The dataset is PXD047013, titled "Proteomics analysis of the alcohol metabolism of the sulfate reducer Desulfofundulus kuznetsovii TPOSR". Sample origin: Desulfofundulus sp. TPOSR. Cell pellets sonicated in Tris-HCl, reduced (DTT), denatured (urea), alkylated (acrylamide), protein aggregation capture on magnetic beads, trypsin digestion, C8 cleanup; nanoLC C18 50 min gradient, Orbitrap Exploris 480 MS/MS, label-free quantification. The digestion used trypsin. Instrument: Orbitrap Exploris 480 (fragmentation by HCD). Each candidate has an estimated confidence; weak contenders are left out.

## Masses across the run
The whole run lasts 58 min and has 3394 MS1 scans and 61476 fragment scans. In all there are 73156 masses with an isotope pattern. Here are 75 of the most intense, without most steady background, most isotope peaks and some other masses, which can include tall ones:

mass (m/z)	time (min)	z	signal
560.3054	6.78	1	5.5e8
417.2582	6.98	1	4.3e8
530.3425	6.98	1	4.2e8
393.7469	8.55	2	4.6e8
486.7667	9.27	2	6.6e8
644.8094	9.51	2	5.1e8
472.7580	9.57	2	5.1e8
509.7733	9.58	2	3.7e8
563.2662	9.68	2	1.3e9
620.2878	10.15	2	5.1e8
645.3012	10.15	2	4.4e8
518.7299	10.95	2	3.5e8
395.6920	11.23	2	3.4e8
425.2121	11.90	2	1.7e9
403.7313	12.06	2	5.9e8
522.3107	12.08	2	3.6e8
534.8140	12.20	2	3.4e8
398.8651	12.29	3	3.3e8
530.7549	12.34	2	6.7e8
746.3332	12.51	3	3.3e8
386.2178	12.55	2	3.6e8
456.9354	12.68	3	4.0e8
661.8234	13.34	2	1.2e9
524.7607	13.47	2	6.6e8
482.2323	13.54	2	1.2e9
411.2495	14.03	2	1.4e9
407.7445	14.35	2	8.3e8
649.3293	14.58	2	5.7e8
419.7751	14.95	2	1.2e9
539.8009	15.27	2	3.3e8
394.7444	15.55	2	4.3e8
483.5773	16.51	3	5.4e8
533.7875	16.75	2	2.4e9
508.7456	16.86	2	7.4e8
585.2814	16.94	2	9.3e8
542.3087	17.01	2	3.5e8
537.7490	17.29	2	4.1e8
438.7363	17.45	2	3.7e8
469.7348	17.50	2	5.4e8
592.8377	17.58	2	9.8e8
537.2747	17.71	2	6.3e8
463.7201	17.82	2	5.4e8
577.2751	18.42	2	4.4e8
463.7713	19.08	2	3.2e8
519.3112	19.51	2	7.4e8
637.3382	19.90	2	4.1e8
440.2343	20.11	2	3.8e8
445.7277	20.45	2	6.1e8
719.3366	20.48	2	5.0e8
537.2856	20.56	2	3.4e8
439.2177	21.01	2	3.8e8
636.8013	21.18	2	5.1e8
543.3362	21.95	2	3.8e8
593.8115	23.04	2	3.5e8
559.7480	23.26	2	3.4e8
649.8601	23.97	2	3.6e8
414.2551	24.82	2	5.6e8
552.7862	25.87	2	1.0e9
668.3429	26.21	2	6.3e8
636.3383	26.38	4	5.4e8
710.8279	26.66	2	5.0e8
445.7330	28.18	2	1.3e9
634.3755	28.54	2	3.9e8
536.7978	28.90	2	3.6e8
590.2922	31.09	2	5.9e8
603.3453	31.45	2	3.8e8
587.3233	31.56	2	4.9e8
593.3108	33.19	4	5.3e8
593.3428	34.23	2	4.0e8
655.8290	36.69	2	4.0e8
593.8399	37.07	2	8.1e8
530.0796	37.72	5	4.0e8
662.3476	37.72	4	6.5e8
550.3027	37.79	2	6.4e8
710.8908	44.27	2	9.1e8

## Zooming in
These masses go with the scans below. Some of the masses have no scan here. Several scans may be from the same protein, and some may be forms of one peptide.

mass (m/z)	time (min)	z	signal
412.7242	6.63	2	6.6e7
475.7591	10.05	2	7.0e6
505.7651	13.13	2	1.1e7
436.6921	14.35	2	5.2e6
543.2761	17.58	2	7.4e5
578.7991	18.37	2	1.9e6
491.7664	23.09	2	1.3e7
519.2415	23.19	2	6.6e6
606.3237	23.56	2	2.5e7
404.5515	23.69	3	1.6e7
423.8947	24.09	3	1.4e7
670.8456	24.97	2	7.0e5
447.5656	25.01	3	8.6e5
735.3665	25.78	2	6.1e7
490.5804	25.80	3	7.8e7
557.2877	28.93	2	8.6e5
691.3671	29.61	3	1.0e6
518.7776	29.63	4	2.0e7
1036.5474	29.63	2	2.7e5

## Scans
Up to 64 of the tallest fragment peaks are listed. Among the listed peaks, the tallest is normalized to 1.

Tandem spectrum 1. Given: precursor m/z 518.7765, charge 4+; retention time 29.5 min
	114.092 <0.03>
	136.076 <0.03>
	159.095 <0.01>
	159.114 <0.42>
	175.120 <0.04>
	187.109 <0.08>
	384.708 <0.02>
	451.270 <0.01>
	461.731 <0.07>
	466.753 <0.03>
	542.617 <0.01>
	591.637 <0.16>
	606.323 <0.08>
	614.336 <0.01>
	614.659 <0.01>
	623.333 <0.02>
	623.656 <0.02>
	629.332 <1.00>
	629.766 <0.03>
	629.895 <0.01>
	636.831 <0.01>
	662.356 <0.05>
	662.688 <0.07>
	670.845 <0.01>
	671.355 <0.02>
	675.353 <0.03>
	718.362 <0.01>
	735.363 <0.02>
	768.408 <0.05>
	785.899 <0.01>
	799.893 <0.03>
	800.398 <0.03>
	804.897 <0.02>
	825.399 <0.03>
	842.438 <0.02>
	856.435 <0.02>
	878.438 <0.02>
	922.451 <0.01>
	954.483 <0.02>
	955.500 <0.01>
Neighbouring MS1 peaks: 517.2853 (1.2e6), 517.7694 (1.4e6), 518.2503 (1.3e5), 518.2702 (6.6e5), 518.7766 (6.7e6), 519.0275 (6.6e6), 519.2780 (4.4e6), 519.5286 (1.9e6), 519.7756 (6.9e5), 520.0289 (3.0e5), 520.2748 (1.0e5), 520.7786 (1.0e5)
Peak annotations: 175.120 y1+, 451.270 y3+, 614.336 y4+, 671.355 y5+, 768.408 y6+, 384.708 y6++, 954.483 y7+, 606.323 y9++, 670.845 y10++, 735.363 y11++, 542.617 y12+++, 591.637 y13+++, 629.332 y14+++, 662.356 y15+++, 187.109 b2+, 804.897 y12-NH3++, 878.438 y13-NH3++, 159.114 a2+, 136.076 immonium Y, 159.095 immonium W, 662.688 y15+++ isotope
Leading candidate: SVLFREETRWPGYYIR [99%]

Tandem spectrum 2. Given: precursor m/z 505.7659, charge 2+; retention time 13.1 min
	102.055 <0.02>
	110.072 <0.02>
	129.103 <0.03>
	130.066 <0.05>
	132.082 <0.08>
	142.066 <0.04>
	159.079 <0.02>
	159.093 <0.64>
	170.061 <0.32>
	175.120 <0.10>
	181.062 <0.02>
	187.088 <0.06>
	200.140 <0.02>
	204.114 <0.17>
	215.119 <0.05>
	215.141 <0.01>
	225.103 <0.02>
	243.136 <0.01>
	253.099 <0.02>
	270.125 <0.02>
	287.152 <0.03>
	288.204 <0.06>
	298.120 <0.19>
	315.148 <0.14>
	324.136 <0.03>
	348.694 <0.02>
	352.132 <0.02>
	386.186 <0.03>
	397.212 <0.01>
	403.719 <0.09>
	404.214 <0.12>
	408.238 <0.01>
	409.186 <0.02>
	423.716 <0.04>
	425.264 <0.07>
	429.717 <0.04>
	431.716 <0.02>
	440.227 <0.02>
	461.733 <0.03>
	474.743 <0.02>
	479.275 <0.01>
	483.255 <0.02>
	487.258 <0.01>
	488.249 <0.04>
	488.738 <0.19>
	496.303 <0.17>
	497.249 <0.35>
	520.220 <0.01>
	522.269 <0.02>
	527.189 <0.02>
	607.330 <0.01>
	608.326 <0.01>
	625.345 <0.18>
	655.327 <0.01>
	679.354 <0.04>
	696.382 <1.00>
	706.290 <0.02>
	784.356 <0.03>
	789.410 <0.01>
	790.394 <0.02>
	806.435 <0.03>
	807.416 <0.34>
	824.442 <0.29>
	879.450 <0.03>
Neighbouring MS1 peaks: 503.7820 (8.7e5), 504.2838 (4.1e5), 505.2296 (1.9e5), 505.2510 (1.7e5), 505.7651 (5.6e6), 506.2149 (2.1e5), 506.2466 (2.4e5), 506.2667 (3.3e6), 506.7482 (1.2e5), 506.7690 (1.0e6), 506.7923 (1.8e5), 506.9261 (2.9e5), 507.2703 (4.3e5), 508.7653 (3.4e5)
Peak annotations: 175.120 y1+, 288.204 y2+, 425.264 y3+, 496.303 y4+, 625.345 y5+, 696.382 y6+, 348.694 y6++, 824.442 y7+, 315.148 b2+, 386.186 b3+, 408.238 y3-NH3+, 479.275 y4-NH3+, 607.330 y5-H2O+, 679.354 y6-NH3+, 806.435 y7-H2O+, 807.416 y7-NH3+, 403.719 y7-H2O++, 404.214 y7-NH3++, 298.120 b2-NH3+, 287.152 a2+, 497.249 precursor-NH3++, 409.186 int AEAH, 102.055 immonium E, 110.072 immonium H, 159.093 immonium W
Leading candidate: WQAEAHIR [99%]

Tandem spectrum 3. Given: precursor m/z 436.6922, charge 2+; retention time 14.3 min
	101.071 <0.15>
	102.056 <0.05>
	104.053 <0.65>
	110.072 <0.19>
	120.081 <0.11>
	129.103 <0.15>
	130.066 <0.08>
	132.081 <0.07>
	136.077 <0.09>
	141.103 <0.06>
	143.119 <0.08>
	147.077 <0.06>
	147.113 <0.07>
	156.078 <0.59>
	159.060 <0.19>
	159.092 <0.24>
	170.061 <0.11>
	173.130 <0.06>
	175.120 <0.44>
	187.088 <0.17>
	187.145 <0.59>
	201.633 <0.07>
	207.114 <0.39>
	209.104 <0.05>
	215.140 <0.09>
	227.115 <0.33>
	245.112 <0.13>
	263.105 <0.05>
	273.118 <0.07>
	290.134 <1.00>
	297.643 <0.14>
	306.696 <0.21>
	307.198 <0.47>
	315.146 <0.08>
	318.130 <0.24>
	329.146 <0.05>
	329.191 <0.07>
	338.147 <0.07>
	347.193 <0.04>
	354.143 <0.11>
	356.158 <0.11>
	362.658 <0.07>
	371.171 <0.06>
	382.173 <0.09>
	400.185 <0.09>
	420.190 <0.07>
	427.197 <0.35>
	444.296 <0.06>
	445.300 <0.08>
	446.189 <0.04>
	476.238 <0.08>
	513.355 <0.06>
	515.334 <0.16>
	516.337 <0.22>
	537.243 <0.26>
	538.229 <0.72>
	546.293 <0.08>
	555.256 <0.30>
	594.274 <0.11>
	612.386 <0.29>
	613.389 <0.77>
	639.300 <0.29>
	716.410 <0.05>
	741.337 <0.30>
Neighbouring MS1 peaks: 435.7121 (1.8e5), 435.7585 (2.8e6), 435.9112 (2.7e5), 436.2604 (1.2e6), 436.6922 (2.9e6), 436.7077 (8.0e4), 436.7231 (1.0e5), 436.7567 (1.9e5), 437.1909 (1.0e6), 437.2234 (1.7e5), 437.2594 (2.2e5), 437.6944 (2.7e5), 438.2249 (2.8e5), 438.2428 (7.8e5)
Peak annotations: 156.078 y1+, 227.115 y2+, 356.158 y3+, 427.197 y4+, 555.256 y5+, 741.337 y6+, 371.171 y6++, 318.130 b2+, 446.189 b3+, 209.104 y2-H2O+, 338.147 y3-H2O+, 537.243 y5-H2O+, 538.229 y5-NH3+, 362.658 y6-NH3++, 290.134 a2+, 315.146 int WQ, 329.146 int QAE, 400.185 int QAEA, 101.071 immonium Q, 102.056 immonium E, 104.053 immonium M, 110.072 immonium H, 159.092 immonium W
Leading candidate: MWQAEAH [99%]

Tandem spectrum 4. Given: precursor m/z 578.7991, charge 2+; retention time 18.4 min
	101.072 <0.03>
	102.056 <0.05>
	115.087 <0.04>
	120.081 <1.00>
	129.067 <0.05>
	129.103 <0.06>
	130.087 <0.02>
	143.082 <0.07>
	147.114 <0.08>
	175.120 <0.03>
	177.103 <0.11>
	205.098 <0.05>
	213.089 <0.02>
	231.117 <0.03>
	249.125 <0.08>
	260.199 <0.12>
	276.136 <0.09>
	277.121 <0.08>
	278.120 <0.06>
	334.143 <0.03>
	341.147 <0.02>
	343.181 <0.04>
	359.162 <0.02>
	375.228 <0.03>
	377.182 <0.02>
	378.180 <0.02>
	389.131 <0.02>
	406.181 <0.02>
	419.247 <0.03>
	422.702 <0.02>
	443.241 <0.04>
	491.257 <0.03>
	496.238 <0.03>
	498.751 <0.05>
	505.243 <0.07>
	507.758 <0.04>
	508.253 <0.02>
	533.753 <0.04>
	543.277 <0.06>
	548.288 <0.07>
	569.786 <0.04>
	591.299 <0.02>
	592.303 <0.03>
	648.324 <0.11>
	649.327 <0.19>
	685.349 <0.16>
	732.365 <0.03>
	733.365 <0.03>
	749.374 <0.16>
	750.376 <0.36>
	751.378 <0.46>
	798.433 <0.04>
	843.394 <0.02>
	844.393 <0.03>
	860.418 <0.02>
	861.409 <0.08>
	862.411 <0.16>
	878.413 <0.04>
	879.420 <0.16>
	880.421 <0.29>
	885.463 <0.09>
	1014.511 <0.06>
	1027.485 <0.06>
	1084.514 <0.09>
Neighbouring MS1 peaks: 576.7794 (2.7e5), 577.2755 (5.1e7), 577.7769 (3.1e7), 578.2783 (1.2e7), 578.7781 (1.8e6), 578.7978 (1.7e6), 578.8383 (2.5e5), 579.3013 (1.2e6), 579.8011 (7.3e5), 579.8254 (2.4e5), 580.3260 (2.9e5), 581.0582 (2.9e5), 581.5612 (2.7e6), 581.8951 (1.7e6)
Peak annotations: 175.120 y1+, 419.247 y3+, 548.288 y4+, 685.349 y5+, 343.181 y5++, 798.433 y6+, 885.463 y7+, 443.241 y7++, 1014.511 y8+, 507.758 y8++, 543.277 y9++, 143.082 b2+, 359.162 b4+, 498.751 y8-H2O++, 341.147 b4-H2O+, 591.299 b6-H2O+, 115.087 a2+, 569.786 precursor-H2O++, 102.056 immonium E
Leading candidate: AAESLHELMR [99%]

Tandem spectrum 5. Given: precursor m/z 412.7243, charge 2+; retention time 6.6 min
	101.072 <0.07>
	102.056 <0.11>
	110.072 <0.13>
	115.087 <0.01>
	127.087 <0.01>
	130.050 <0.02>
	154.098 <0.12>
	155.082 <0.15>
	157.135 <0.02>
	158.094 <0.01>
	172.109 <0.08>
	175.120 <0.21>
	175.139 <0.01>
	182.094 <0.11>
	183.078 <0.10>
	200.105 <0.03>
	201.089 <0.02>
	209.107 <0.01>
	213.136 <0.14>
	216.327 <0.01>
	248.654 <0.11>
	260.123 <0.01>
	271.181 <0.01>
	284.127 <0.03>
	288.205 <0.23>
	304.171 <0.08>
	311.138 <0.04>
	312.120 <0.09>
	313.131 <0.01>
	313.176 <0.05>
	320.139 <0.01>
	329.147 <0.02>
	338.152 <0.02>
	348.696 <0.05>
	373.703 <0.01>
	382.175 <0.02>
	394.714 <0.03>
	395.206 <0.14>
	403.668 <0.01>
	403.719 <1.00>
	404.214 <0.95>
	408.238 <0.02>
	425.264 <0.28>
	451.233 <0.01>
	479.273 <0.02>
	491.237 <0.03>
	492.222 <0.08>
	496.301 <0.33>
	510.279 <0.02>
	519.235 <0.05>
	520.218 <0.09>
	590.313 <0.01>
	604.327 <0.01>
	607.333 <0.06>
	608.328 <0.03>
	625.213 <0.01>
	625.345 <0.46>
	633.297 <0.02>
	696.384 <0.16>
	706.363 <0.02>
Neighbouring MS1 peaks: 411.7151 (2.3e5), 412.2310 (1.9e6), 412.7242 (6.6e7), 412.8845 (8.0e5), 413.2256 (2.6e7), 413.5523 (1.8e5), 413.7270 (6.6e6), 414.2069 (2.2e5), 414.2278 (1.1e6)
Compared with scan 2, this peptide measures about 186.08 Da lighter. The peaks in common include scan 2's y1+, y2+, y3+, y4+, y5+, y6+ and y6++. Shifted by that mass: scan 2's b3+ to 200.105 (b2+ here).
Peak annotations: 175.120 y1+, 288.205 y2+, 425.264 y3+, 496.301 y4+, 248.654 y4++, 625.345 y5+, 313.176 y5++, 696.384 y6+, 348.696 y6++, 200.105 b2+, 329.147 b3+, 158.094 y1-NH3+, 271.181 y2-NH3+, 408.238 y3-NH3+, 479.273 y4-NH3+, 607.333 y5-H2O+, 304.171 y5-H2O++, 182.094 b2-H2O+, 183.078 b2-NH3+, 311.138 b3-H2O+, 312.120 b3-NH3+, 382.175 b4-H2O+, 519.235 b5-H2O+, 520.218 b5-NH3+, 260.123 b5-H2O++, 633.297 b6-NH3+, 101.072 a1+, 172.109 a2+, 403.719 precursor-H2O++, 404.214 precursor-NH3++, 201.089 int AE, 209.107 int AH, 451.233 int EAHI, 102.056 immonium E, 110.072 immonium H
Leading candidate: QAEAHIR [99%]

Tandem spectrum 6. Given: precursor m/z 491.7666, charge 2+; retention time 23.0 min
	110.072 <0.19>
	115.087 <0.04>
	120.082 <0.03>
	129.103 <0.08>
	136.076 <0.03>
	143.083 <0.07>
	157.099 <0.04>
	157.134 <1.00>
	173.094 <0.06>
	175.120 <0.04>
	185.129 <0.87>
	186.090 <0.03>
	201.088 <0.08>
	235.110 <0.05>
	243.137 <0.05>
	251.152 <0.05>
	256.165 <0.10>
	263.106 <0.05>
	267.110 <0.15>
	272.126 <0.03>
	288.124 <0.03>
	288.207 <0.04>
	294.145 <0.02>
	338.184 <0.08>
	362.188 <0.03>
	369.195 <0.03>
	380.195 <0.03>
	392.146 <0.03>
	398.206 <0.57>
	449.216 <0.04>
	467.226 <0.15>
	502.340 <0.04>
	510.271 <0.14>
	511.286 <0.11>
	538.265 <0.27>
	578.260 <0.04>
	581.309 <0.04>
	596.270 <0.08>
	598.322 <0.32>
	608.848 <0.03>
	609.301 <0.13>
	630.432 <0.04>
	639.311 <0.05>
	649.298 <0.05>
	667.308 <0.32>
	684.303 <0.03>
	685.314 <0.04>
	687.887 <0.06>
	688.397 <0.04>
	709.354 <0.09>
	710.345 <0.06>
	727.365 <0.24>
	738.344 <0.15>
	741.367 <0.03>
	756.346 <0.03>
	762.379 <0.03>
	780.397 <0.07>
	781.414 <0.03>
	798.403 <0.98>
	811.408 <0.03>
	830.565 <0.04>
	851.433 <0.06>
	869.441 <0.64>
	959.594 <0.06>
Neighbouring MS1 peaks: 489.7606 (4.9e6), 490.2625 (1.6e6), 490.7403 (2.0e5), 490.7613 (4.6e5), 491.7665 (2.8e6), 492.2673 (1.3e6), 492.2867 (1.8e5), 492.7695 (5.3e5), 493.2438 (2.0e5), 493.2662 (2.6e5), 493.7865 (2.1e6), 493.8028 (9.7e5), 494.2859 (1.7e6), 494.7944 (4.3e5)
Peak annotations: 398.206 y3+, 511.286 y4+, 598.322 y5+, 727.365 y6+, 798.403 y7+, 869.441 y8+, 185.129 b2+, 256.165 b3+, 851.433 b8+, 243.137 y2-H2O+, 380.195 y3-H2O+, 709.354 y6-H2O+, 780.397 y7-H2O+, 157.134 a2+, 115.087 int AA-CO, 143.083 int AA, 173.094 int AE-CO, 201.088 int AE, 251.152 int LH, 267.110 int HE, 272.126 int AAE, 338.184 int SLH, 467.226 int ESLH, 110.072 immonium H
Leading candidate: LAAESLHEL [99%]

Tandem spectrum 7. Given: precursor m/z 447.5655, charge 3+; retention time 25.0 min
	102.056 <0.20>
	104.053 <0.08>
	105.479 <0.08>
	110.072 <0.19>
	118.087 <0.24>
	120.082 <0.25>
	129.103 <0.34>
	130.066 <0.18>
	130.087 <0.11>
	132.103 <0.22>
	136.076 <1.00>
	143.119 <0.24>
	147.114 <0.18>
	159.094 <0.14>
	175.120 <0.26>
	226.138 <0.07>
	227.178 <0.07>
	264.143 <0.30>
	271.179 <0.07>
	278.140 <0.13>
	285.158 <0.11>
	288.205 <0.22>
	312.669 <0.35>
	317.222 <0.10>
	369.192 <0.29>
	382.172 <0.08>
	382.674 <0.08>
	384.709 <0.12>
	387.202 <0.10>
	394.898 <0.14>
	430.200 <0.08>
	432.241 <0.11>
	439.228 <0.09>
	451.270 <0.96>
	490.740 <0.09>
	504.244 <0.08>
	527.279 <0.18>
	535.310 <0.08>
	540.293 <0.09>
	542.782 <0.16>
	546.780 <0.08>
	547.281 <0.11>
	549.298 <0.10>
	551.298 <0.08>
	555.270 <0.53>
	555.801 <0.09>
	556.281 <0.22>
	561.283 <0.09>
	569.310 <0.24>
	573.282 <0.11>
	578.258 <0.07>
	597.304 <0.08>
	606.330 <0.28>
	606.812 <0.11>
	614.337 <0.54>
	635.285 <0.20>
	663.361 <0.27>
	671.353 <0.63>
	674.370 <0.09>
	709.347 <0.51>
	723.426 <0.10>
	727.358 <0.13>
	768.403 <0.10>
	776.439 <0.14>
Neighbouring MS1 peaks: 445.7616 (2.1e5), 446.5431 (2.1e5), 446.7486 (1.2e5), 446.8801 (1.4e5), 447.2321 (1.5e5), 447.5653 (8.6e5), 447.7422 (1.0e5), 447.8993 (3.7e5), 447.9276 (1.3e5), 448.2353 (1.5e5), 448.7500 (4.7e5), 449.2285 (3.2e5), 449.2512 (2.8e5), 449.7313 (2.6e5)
Relative to scan 1, the neutral mass is about 731.40 Da lighter. Shared peaks include scan 1's y1+, y3+, y4+, y5+, y6+, y6++ and y9++.
Peak annotations: 175.120 y1+, 288.205 y2+, 451.270 y3+, 226.138 y3++, 614.337 y4+, 671.353 y5+, 768.403 y6+, 384.709 y6++, 555.801 y8++, 606.330 y9++, 387.202 b3+, 573.282 b4+, 727.358 b6+, 271.179 y2-NH3+, 597.304 y4-NH3+, 547.281 y8-NH3++, 369.192 b3-H2O+, 555.270 b4-H2O+, 278.140 b4-H2O++, 709.347 b6-H2O+, 102.056 a1+, 136.076 immonium Y, 159.094 immonium W
Leading candidate: ETRWPGYYIR [99%]

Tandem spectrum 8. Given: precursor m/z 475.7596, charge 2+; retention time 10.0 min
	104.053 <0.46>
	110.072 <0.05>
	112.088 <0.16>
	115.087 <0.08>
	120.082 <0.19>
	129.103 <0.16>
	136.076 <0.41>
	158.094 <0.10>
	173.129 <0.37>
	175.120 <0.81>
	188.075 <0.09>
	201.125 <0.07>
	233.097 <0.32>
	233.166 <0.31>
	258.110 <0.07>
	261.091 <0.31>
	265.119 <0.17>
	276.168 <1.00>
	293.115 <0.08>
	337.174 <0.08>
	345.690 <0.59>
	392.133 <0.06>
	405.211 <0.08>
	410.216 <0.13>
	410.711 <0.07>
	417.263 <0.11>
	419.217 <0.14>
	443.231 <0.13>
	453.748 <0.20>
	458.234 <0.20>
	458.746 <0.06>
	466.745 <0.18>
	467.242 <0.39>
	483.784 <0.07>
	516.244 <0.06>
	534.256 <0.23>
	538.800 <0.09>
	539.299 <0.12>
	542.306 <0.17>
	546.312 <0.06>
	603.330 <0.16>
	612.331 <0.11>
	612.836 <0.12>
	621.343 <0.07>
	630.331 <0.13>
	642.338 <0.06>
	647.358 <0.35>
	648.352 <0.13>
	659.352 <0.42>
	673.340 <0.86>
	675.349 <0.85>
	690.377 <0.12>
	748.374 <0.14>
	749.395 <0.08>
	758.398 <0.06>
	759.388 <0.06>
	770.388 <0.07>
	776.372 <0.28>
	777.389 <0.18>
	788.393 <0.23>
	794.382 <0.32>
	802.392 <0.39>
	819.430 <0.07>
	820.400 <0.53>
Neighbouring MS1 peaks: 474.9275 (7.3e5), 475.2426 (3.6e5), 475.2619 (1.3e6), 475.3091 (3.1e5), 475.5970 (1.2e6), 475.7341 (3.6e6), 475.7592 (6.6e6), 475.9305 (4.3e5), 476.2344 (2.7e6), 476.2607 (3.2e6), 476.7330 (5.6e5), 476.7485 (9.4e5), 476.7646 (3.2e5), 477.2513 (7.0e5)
Peak annotations: 175.120 y1+, 276.168 y2+, 405.211 y3+, 534.256 y4+, 419.217 y6++, 417.263 b3+, 546.312 b4+, 675.349 b5+, 158.094 y1-NH3+, 516.244 y4-H2O+, 820.400 y6-NH3+, 233.166 a2+, 647.358 a5+, 467.242 precursor-NH3++, 112.088 immonium R-NH3, 120.082 immonium F
Leading candidate: LFREETR [98%]

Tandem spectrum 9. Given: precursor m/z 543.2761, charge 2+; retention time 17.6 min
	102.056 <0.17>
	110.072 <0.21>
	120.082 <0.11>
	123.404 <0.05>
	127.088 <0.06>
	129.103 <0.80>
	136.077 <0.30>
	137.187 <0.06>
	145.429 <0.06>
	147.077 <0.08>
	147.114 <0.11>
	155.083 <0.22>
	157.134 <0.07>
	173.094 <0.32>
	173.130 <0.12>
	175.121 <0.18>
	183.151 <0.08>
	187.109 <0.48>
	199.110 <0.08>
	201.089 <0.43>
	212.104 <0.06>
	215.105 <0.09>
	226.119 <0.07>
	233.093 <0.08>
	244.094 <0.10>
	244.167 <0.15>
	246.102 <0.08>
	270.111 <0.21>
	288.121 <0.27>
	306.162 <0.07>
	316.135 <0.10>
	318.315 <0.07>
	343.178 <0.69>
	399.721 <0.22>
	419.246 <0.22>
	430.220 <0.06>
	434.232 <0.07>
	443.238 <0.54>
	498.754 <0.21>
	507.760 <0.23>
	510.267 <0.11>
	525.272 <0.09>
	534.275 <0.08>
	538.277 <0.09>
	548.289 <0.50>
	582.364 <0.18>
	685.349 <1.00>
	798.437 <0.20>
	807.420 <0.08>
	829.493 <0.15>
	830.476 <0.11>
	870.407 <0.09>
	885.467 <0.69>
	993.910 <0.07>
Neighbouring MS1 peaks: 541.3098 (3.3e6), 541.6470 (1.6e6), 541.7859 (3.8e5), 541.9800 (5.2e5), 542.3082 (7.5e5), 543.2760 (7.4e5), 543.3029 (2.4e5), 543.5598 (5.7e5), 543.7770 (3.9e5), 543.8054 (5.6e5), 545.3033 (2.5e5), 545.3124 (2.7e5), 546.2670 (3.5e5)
Relative to scan 4, the neutral mass is about 71.05 Da lighter. Shared peaks include that scan's y3+, y4+, y5+, y5++, y6+, y7+, y7++ and y8++. Shifted by that mass: scan 4's b4+ to 288.121 (b3+ here).
Peak annotations: 175.121 y1+, 306.162 y2+, 419.246 y3+, 548.289 y4+, 685.349 y5+, 343.178 y5++, 798.437 y6+, 399.721 y6++, 885.467 y7+, 443.238 y7++, 507.760 y8++, 201.089 b2+, 288.121 b3+, 434.232 y7-H2O++, 498.754 y8-H2O++, 270.111 b3-H2O+, 173.094 a2+, 534.275 precursor-H2O++, 102.056 immonium E, 110.072 immonium H
Leading candidate: AESLHELMR [99%]

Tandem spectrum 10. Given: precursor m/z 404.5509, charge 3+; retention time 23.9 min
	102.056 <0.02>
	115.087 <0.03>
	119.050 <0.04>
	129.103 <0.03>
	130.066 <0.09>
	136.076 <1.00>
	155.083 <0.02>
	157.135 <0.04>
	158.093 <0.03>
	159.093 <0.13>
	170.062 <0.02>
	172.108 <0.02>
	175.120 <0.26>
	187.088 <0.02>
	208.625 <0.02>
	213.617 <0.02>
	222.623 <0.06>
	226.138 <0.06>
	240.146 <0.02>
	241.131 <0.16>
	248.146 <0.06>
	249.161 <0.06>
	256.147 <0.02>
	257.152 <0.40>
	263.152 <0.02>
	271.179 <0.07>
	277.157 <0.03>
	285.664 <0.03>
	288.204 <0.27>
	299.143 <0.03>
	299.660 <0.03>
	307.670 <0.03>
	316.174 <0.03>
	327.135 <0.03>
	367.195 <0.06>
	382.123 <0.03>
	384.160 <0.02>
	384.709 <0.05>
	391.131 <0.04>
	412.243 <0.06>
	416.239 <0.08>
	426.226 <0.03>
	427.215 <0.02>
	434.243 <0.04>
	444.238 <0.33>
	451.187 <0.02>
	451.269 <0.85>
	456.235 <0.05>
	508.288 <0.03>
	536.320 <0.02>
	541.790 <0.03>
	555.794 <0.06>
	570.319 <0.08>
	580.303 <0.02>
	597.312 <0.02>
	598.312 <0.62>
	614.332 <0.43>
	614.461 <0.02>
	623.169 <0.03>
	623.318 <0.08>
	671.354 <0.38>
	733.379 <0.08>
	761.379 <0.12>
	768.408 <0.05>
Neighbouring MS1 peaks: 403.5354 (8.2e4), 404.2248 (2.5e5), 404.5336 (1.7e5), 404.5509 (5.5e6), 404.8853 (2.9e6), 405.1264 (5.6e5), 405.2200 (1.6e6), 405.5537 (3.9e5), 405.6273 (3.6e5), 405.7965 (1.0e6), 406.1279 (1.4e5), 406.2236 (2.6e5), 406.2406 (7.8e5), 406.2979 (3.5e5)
Against scan 7, the neutral mass is about 129.04 Da lighter. The peaks in common include that scan's y2+, y3+, y3++, y4+, y5+, y6+, y6++ and y8++. Moved by the same mass: that scan's b4+ to 444.238 (b3+ here), b6+ to 598.312 (b5+ here).
Peak annotations: 175.120 y1+, 288.204 y2+, 451.269 y3+, 226.138 y3++, 614.332 y4+, 307.670 y4++, 671.354 y5+, 768.408 y6+, 384.709 y6++, 555.794 y8++, 444.238 b3+, 222.623 b3++, 598.312 b5+, 299.660 b5++, 761.379 b6+, 158.093 y1-NH3+, 271.179 y2-NH3+, 434.243 y3-NH3+, 597.312 y4-NH3+, 240.146 b2-H2O+, 241.131 b2-NH3+, 426.226 b3-H2O+, 427.215 b3-NH3+, 213.617 b3-H2O++, 580.303 b5-H2O+, 416.239 a3+, 570.319 a5+, 733.379 a6+, 155.083 int PG, 249.161 int YI-CO, 277.157 int YI, 299.143 int YY-CO, 327.135 int YY, 384.160 int GYY, 136.076 immonium Y, 159.093 immonium W
Leading candidate: TRWPGYYIR [99%]

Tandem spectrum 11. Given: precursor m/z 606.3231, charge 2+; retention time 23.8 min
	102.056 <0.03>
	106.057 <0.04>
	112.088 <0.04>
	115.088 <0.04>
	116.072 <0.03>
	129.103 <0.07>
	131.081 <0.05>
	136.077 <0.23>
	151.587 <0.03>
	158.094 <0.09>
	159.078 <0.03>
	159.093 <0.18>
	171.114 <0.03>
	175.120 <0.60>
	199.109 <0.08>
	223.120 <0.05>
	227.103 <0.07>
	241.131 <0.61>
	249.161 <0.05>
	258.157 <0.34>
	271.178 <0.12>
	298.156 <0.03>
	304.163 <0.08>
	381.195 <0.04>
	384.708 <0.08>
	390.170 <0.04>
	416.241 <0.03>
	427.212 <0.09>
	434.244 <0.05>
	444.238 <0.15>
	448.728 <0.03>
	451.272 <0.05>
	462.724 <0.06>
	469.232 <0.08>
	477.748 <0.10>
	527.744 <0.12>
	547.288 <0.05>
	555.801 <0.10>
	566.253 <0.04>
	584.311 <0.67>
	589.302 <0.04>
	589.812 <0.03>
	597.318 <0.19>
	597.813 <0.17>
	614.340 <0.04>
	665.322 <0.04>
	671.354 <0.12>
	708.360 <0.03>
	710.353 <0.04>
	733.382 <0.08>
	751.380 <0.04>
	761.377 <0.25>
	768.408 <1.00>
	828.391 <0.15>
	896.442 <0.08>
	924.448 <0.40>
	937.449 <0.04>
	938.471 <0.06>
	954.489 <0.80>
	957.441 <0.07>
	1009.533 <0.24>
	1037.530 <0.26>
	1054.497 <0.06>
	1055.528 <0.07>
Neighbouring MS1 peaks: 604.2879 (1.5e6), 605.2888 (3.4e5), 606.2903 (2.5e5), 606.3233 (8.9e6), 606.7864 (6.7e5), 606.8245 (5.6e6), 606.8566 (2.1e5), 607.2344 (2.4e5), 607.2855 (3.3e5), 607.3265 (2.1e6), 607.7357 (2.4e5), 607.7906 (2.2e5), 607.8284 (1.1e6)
Same neutral mass as scan 10, at another charge and at about the same time. Recurring here: that scan's b6+, y1+, y3+, y4+, y5+, y6+, y6++ and y8++.
Peak annotations: 175.120 y1+, 451.272 y3+, 614.340 y4+, 671.354 y5+, 768.408 y6+, 384.708 y6++, 954.489 y7+, 477.748 y7++, 555.801 y8++, 258.157 b2+, 444.238 b3+, 761.377 b6+, 381.195 b6++, 924.448 b7+, 462.724 b7++, 1037.530 b8+, 158.094 y1-NH3+, 271.178 y2-NH3+, 434.244 y3-NH3+, 751.380 y6-NH3+, 469.232 y7-NH3++, 547.288 y8-NH3++, 241.131 b2-NH3+, 427.212 b3-NH3+, 416.241 a3+, 733.382 a6+, 896.442 a7+, 1009.533 a8+, 597.318 precursor-H2O++, 597.813 precursor-NH3++, 112.088 immonium R-NH3, 136.077 immonium Y, 159.093 immonium W
Leading candidate: TRWPGYYIR [99%]

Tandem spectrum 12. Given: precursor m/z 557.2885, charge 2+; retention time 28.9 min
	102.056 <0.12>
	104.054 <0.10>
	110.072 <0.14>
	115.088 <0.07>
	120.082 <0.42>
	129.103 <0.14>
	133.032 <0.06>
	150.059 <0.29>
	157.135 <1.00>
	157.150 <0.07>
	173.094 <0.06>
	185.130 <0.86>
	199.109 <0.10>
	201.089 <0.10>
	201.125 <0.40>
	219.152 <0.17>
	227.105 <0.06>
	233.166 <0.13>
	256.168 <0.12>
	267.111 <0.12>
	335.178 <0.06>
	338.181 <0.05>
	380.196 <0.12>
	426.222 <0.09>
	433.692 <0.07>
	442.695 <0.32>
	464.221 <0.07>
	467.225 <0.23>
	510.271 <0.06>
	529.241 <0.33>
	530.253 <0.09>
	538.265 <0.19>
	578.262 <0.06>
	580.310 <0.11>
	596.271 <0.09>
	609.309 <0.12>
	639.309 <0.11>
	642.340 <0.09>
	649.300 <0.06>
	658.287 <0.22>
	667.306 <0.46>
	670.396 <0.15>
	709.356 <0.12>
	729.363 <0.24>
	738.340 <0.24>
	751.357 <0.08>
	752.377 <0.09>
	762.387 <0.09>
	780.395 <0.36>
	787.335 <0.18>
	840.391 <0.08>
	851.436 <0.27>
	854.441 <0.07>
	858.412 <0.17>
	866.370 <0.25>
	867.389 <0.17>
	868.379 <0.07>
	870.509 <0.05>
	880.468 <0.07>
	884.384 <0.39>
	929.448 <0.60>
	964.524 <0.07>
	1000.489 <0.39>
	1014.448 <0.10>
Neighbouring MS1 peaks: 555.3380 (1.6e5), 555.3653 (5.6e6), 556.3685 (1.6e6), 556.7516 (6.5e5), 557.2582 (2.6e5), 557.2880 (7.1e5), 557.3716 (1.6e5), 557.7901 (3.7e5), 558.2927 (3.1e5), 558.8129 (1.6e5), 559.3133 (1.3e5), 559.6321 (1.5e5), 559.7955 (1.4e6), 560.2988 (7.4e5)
Against scan 6, the neutral mass is about 131.04 Da heavier. Recurring here: that scan's b2+, b3+ and b8+. Moved by the same mass: that scan's y3+ to 529.241 (y4+ here), y4+ to 642.340 (y5+ here), y5+ to 729.363 (y6+ here), y6+ to 858.412 (y7+ here), y7+ to 929.448 (y8+ here).
Peak annotations: 150.059 y1+, 529.241 y4+, 642.340 y5+, 729.363 y6+, 858.412 y7+, 929.448 y8+, 1000.489 y9+, 185.130 b2+, 256.168 b3+, 851.436 b8+, 426.222 b8++, 964.524 b9+, 840.391 y7-H2O+, 157.135 a2+, 173.094 int AE-CO, 201.089 int AE, 201.125 int SL, 267.111 int HE, 380.196 int LHE, 102.056 immonium E, 104.054 immonium M, 110.072 immonium H
Leading candidate: LAAESLHELM [99%]

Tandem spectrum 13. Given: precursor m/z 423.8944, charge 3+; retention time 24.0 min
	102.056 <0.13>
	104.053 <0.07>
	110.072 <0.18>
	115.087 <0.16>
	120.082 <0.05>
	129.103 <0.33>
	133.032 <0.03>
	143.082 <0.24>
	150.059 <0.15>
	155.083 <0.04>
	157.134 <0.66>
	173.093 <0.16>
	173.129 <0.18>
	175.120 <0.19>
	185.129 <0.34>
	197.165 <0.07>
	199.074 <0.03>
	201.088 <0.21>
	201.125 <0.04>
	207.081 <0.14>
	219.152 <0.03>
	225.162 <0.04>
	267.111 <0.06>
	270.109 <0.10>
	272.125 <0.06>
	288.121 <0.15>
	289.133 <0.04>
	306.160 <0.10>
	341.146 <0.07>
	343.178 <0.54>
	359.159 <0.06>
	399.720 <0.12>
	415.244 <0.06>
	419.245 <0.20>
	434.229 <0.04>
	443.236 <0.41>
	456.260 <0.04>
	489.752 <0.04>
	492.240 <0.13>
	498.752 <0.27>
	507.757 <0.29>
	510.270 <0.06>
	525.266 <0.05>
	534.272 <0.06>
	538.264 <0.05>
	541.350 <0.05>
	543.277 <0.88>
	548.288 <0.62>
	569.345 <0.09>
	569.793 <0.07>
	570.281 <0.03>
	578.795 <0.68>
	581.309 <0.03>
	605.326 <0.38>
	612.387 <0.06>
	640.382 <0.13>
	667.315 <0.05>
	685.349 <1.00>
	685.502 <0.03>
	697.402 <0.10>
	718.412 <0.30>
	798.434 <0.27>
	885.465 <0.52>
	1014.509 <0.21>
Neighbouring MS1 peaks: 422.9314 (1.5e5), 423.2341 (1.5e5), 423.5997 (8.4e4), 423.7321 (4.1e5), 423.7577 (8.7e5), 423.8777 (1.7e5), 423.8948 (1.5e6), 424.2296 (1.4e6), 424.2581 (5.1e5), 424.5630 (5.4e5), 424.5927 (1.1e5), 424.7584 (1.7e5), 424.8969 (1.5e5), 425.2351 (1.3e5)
Relative to scan 4, this peptide measures about 113.08 Da heavier. Shared peaks include that scan's y5+, y5++, y6+, y7+, y7++, y8+, y8++ and y9++.
Peak annotations: 175.120 y1+, 306.160 y2+, 419.245 y3+, 548.288 y4+, 685.349 y5+, 343.178 y5++, 798.434 y6+, 399.720 y6++, 885.465 y7+, 443.236 y7++, 1014.509 y8+, 507.757 y8++, 543.277 y9++, 578.795 y10++, 185.129 b2+, 289.133 y2-NH3+, 434.229 y7-H2O++, 498.752 y8-H2O++, 534.272 y9-H2O++, 569.793 y10-H2O++, 570.281 y10-NH3++, 157.134 a2+, 115.087 int AA-CO, 143.082 int AA, 173.093 int AE-CO, 173.129 int SL-CO, 201.088 int AE, 201.125 int SL, 267.111 int HE, 270.109 int AES-H2O, 272.125 int AAE, 288.121 int AES, 359.159 int AAES, 102.056 immonium E, 104.053 immonium M, 110.072 immonium H
Leading candidate: LAAESLHELMR [99%]

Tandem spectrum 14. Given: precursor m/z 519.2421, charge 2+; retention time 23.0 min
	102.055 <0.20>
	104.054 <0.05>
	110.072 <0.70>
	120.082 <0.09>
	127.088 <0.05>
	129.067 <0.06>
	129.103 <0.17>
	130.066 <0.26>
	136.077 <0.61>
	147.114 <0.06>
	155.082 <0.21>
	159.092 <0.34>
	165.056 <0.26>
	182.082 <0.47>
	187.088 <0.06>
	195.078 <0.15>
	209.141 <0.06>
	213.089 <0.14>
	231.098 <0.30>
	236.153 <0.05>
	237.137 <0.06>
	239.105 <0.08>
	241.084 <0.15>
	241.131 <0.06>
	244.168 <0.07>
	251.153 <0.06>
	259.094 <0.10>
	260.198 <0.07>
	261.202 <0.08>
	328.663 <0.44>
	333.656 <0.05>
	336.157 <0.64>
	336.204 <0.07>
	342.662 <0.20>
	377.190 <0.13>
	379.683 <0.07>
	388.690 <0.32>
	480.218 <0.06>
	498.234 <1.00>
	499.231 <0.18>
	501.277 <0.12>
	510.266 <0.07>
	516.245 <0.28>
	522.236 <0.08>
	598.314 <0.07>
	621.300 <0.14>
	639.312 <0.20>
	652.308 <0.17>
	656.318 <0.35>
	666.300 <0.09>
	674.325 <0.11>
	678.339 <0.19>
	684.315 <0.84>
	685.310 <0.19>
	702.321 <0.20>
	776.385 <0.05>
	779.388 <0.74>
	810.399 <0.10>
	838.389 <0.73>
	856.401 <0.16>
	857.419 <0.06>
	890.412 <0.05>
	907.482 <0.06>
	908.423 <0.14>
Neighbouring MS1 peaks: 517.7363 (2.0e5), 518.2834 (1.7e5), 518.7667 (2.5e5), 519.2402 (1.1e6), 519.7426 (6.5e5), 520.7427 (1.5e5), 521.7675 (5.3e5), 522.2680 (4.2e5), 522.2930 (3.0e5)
Peak annotations: 182.082 y1+, 239.105 y2+, 336.157 y3+, 522.236 y4+, 678.339 y5+, 779.388 y6+, 908.423 y7+, 259.094 b2+, 516.245 b4+, 702.321 b5+, 856.401 b7+, 890.412 y7-H2O+, 241.084 b2-H2O+, 498.234 b4-H2O+, 684.315 b5-H2O+, 342.662 b5-H2O++, 838.389 b7-H2O+, 102.055 a1+, 231.098 a2+, 674.325 a5+, 127.088 int PG-CO, 155.082 int PG, 136.077 immonium Y, 159.092 immonium W
Leading candidate: EETRWPGY [99%]

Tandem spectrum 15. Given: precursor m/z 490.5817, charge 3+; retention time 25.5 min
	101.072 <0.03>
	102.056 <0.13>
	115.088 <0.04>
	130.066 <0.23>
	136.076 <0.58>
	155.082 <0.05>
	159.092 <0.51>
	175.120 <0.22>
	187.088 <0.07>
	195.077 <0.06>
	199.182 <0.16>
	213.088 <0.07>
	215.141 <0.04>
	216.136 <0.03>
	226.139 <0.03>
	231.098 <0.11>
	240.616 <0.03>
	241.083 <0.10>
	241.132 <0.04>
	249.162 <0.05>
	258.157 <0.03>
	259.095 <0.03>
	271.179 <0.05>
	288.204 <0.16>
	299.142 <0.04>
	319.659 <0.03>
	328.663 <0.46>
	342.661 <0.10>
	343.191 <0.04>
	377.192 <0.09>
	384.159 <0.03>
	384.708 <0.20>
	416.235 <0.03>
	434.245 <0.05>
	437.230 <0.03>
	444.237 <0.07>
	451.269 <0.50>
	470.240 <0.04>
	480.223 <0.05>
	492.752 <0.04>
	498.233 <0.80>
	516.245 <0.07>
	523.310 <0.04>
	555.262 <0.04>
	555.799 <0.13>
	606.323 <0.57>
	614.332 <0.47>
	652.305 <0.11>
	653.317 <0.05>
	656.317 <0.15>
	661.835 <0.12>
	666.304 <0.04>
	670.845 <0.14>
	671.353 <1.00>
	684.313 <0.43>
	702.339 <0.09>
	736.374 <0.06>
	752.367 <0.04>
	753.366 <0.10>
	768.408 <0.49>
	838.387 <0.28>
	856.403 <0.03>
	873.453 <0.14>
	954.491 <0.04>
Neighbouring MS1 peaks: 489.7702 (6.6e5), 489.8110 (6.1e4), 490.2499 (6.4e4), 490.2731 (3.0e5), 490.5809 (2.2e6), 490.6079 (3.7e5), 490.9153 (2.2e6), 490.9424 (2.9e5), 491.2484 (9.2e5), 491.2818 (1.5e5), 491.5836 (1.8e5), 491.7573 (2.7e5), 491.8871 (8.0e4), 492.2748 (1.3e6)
Against scan 7, the neutral mass is about 129.05 Da heavier. Recurring here: scan 7's y3+, y3++, y4+, y5+, y6+, y6++, y8++ and y9++. Shifted by that mass: that scan's b3+ to 516.245 (b4+ here), b6+ to 856.403 (b7+ here).
Peak annotations: 175.120 y1+, 288.204 y2+, 451.269 y3+, 226.139 y3++, 614.332 y4+, 671.353 y5+, 768.408 y6+, 384.708 y6++, 954.491 y7+, 555.799 y8++, 606.323 y9++, 670.845 y10++, 259.095 b2+, 516.245 b4+, 856.403 b7+, 271.179 y2-NH3+, 434.245 y3-NH3+, 661.835 y10-H2O++, 241.083 b2-H2O+, 498.233 b4-H2O+, 684.313 b5-H2O+, 342.661 b5-H2O++, 838.387 b7-H2O+, 102.056 a1+, 231.098 a2+, 155.082 int PG, 258.157 int TR, 343.191 int RW, 384.159 int GYY, 444.237 int TRW, 136.076 immonium Y, 159.092 immonium W
Leading candidate: EETRWPGYYIR [99%]

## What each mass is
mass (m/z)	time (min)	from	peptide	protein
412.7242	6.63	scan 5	QAEAHIR	Adenylylsulfate reductase subunit A (A0A1M6L506)
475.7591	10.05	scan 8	LFREETR	Adenylylsulfate reductase subunit A (A0A1M6L506)
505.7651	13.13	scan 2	WQAEAHIR	Adenylylsulfate reductase subunit A (A0A1M6L506)
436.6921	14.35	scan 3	MWQAEAH	Adenylylsulfate reductase subunit A (A0A1M6L506)
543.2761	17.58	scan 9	AESLHELMR	Adenylylsulfate reductase subunit A (A0A1M6L506)
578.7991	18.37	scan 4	AAESLHELMR	Adenylylsulfate reductase subunit A (A0A1M6L506)
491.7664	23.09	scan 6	LAAESLHEL	Adenylylsulfate reductase subunit A (A0A1M6L506)
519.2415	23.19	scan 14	EETRWPGY	Adenylylsulfate reductase subunit A (A0A1M6L506)
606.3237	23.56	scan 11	TRWPGYYIR	Adenylylsulfate reductase subunit A (A0A1M6L506)
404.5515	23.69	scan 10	TRWPGYYIR	Adenylylsulfate reductase subunit A (A0A1M6L506)
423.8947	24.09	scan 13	LAAESLHELMR	Adenylylsulfate reductase subunit A (A0A1M6L506)
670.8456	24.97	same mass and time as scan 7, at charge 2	ETRWPGYYIR	Adenylylsulfate reductase subunit A (A0A1M6L506)
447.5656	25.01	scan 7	ETRWPGYYIR	Adenylylsulfate reductase subunit A (A0A1M6L506)
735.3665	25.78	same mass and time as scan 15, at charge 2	EETRWPGYYIR	Adenylylsulfate reductase subunit A (A0A1M6L506)
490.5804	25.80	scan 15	EETRWPGYYIR	Adenylylsulfate reductase subunit A (A0A1M6L506)
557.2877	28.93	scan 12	LAAESLHELM	Adenylylsulfate reductase subunit A (A0A1M6L506)
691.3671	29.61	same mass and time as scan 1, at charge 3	SVLFREETRWPGYYIR	Adenylylsulfate reductase subunit A (A0A1M6L506)
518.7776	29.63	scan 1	SVLFREETRWPGYYIR	Adenylylsulfate reductase subunit A (A0A1M6L506)
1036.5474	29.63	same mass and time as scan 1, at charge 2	SVLFREETRWPGYYIR	Adenylylsulfate reductase subunit A (A0A1M6L506)

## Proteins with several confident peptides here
- Scans 1, 2, 3, 4, 5, 6, 7, 8, 9, 10, 11, 12, 13, 14 and 15: 14 peptides of Adenylylsulfate reductase subunit A (SAMN02745219_03058, A0A1M6L506, Desulfofundulus thermosubterraneus). These scans cover residues 547-557 and 565-589 of its 627 residues.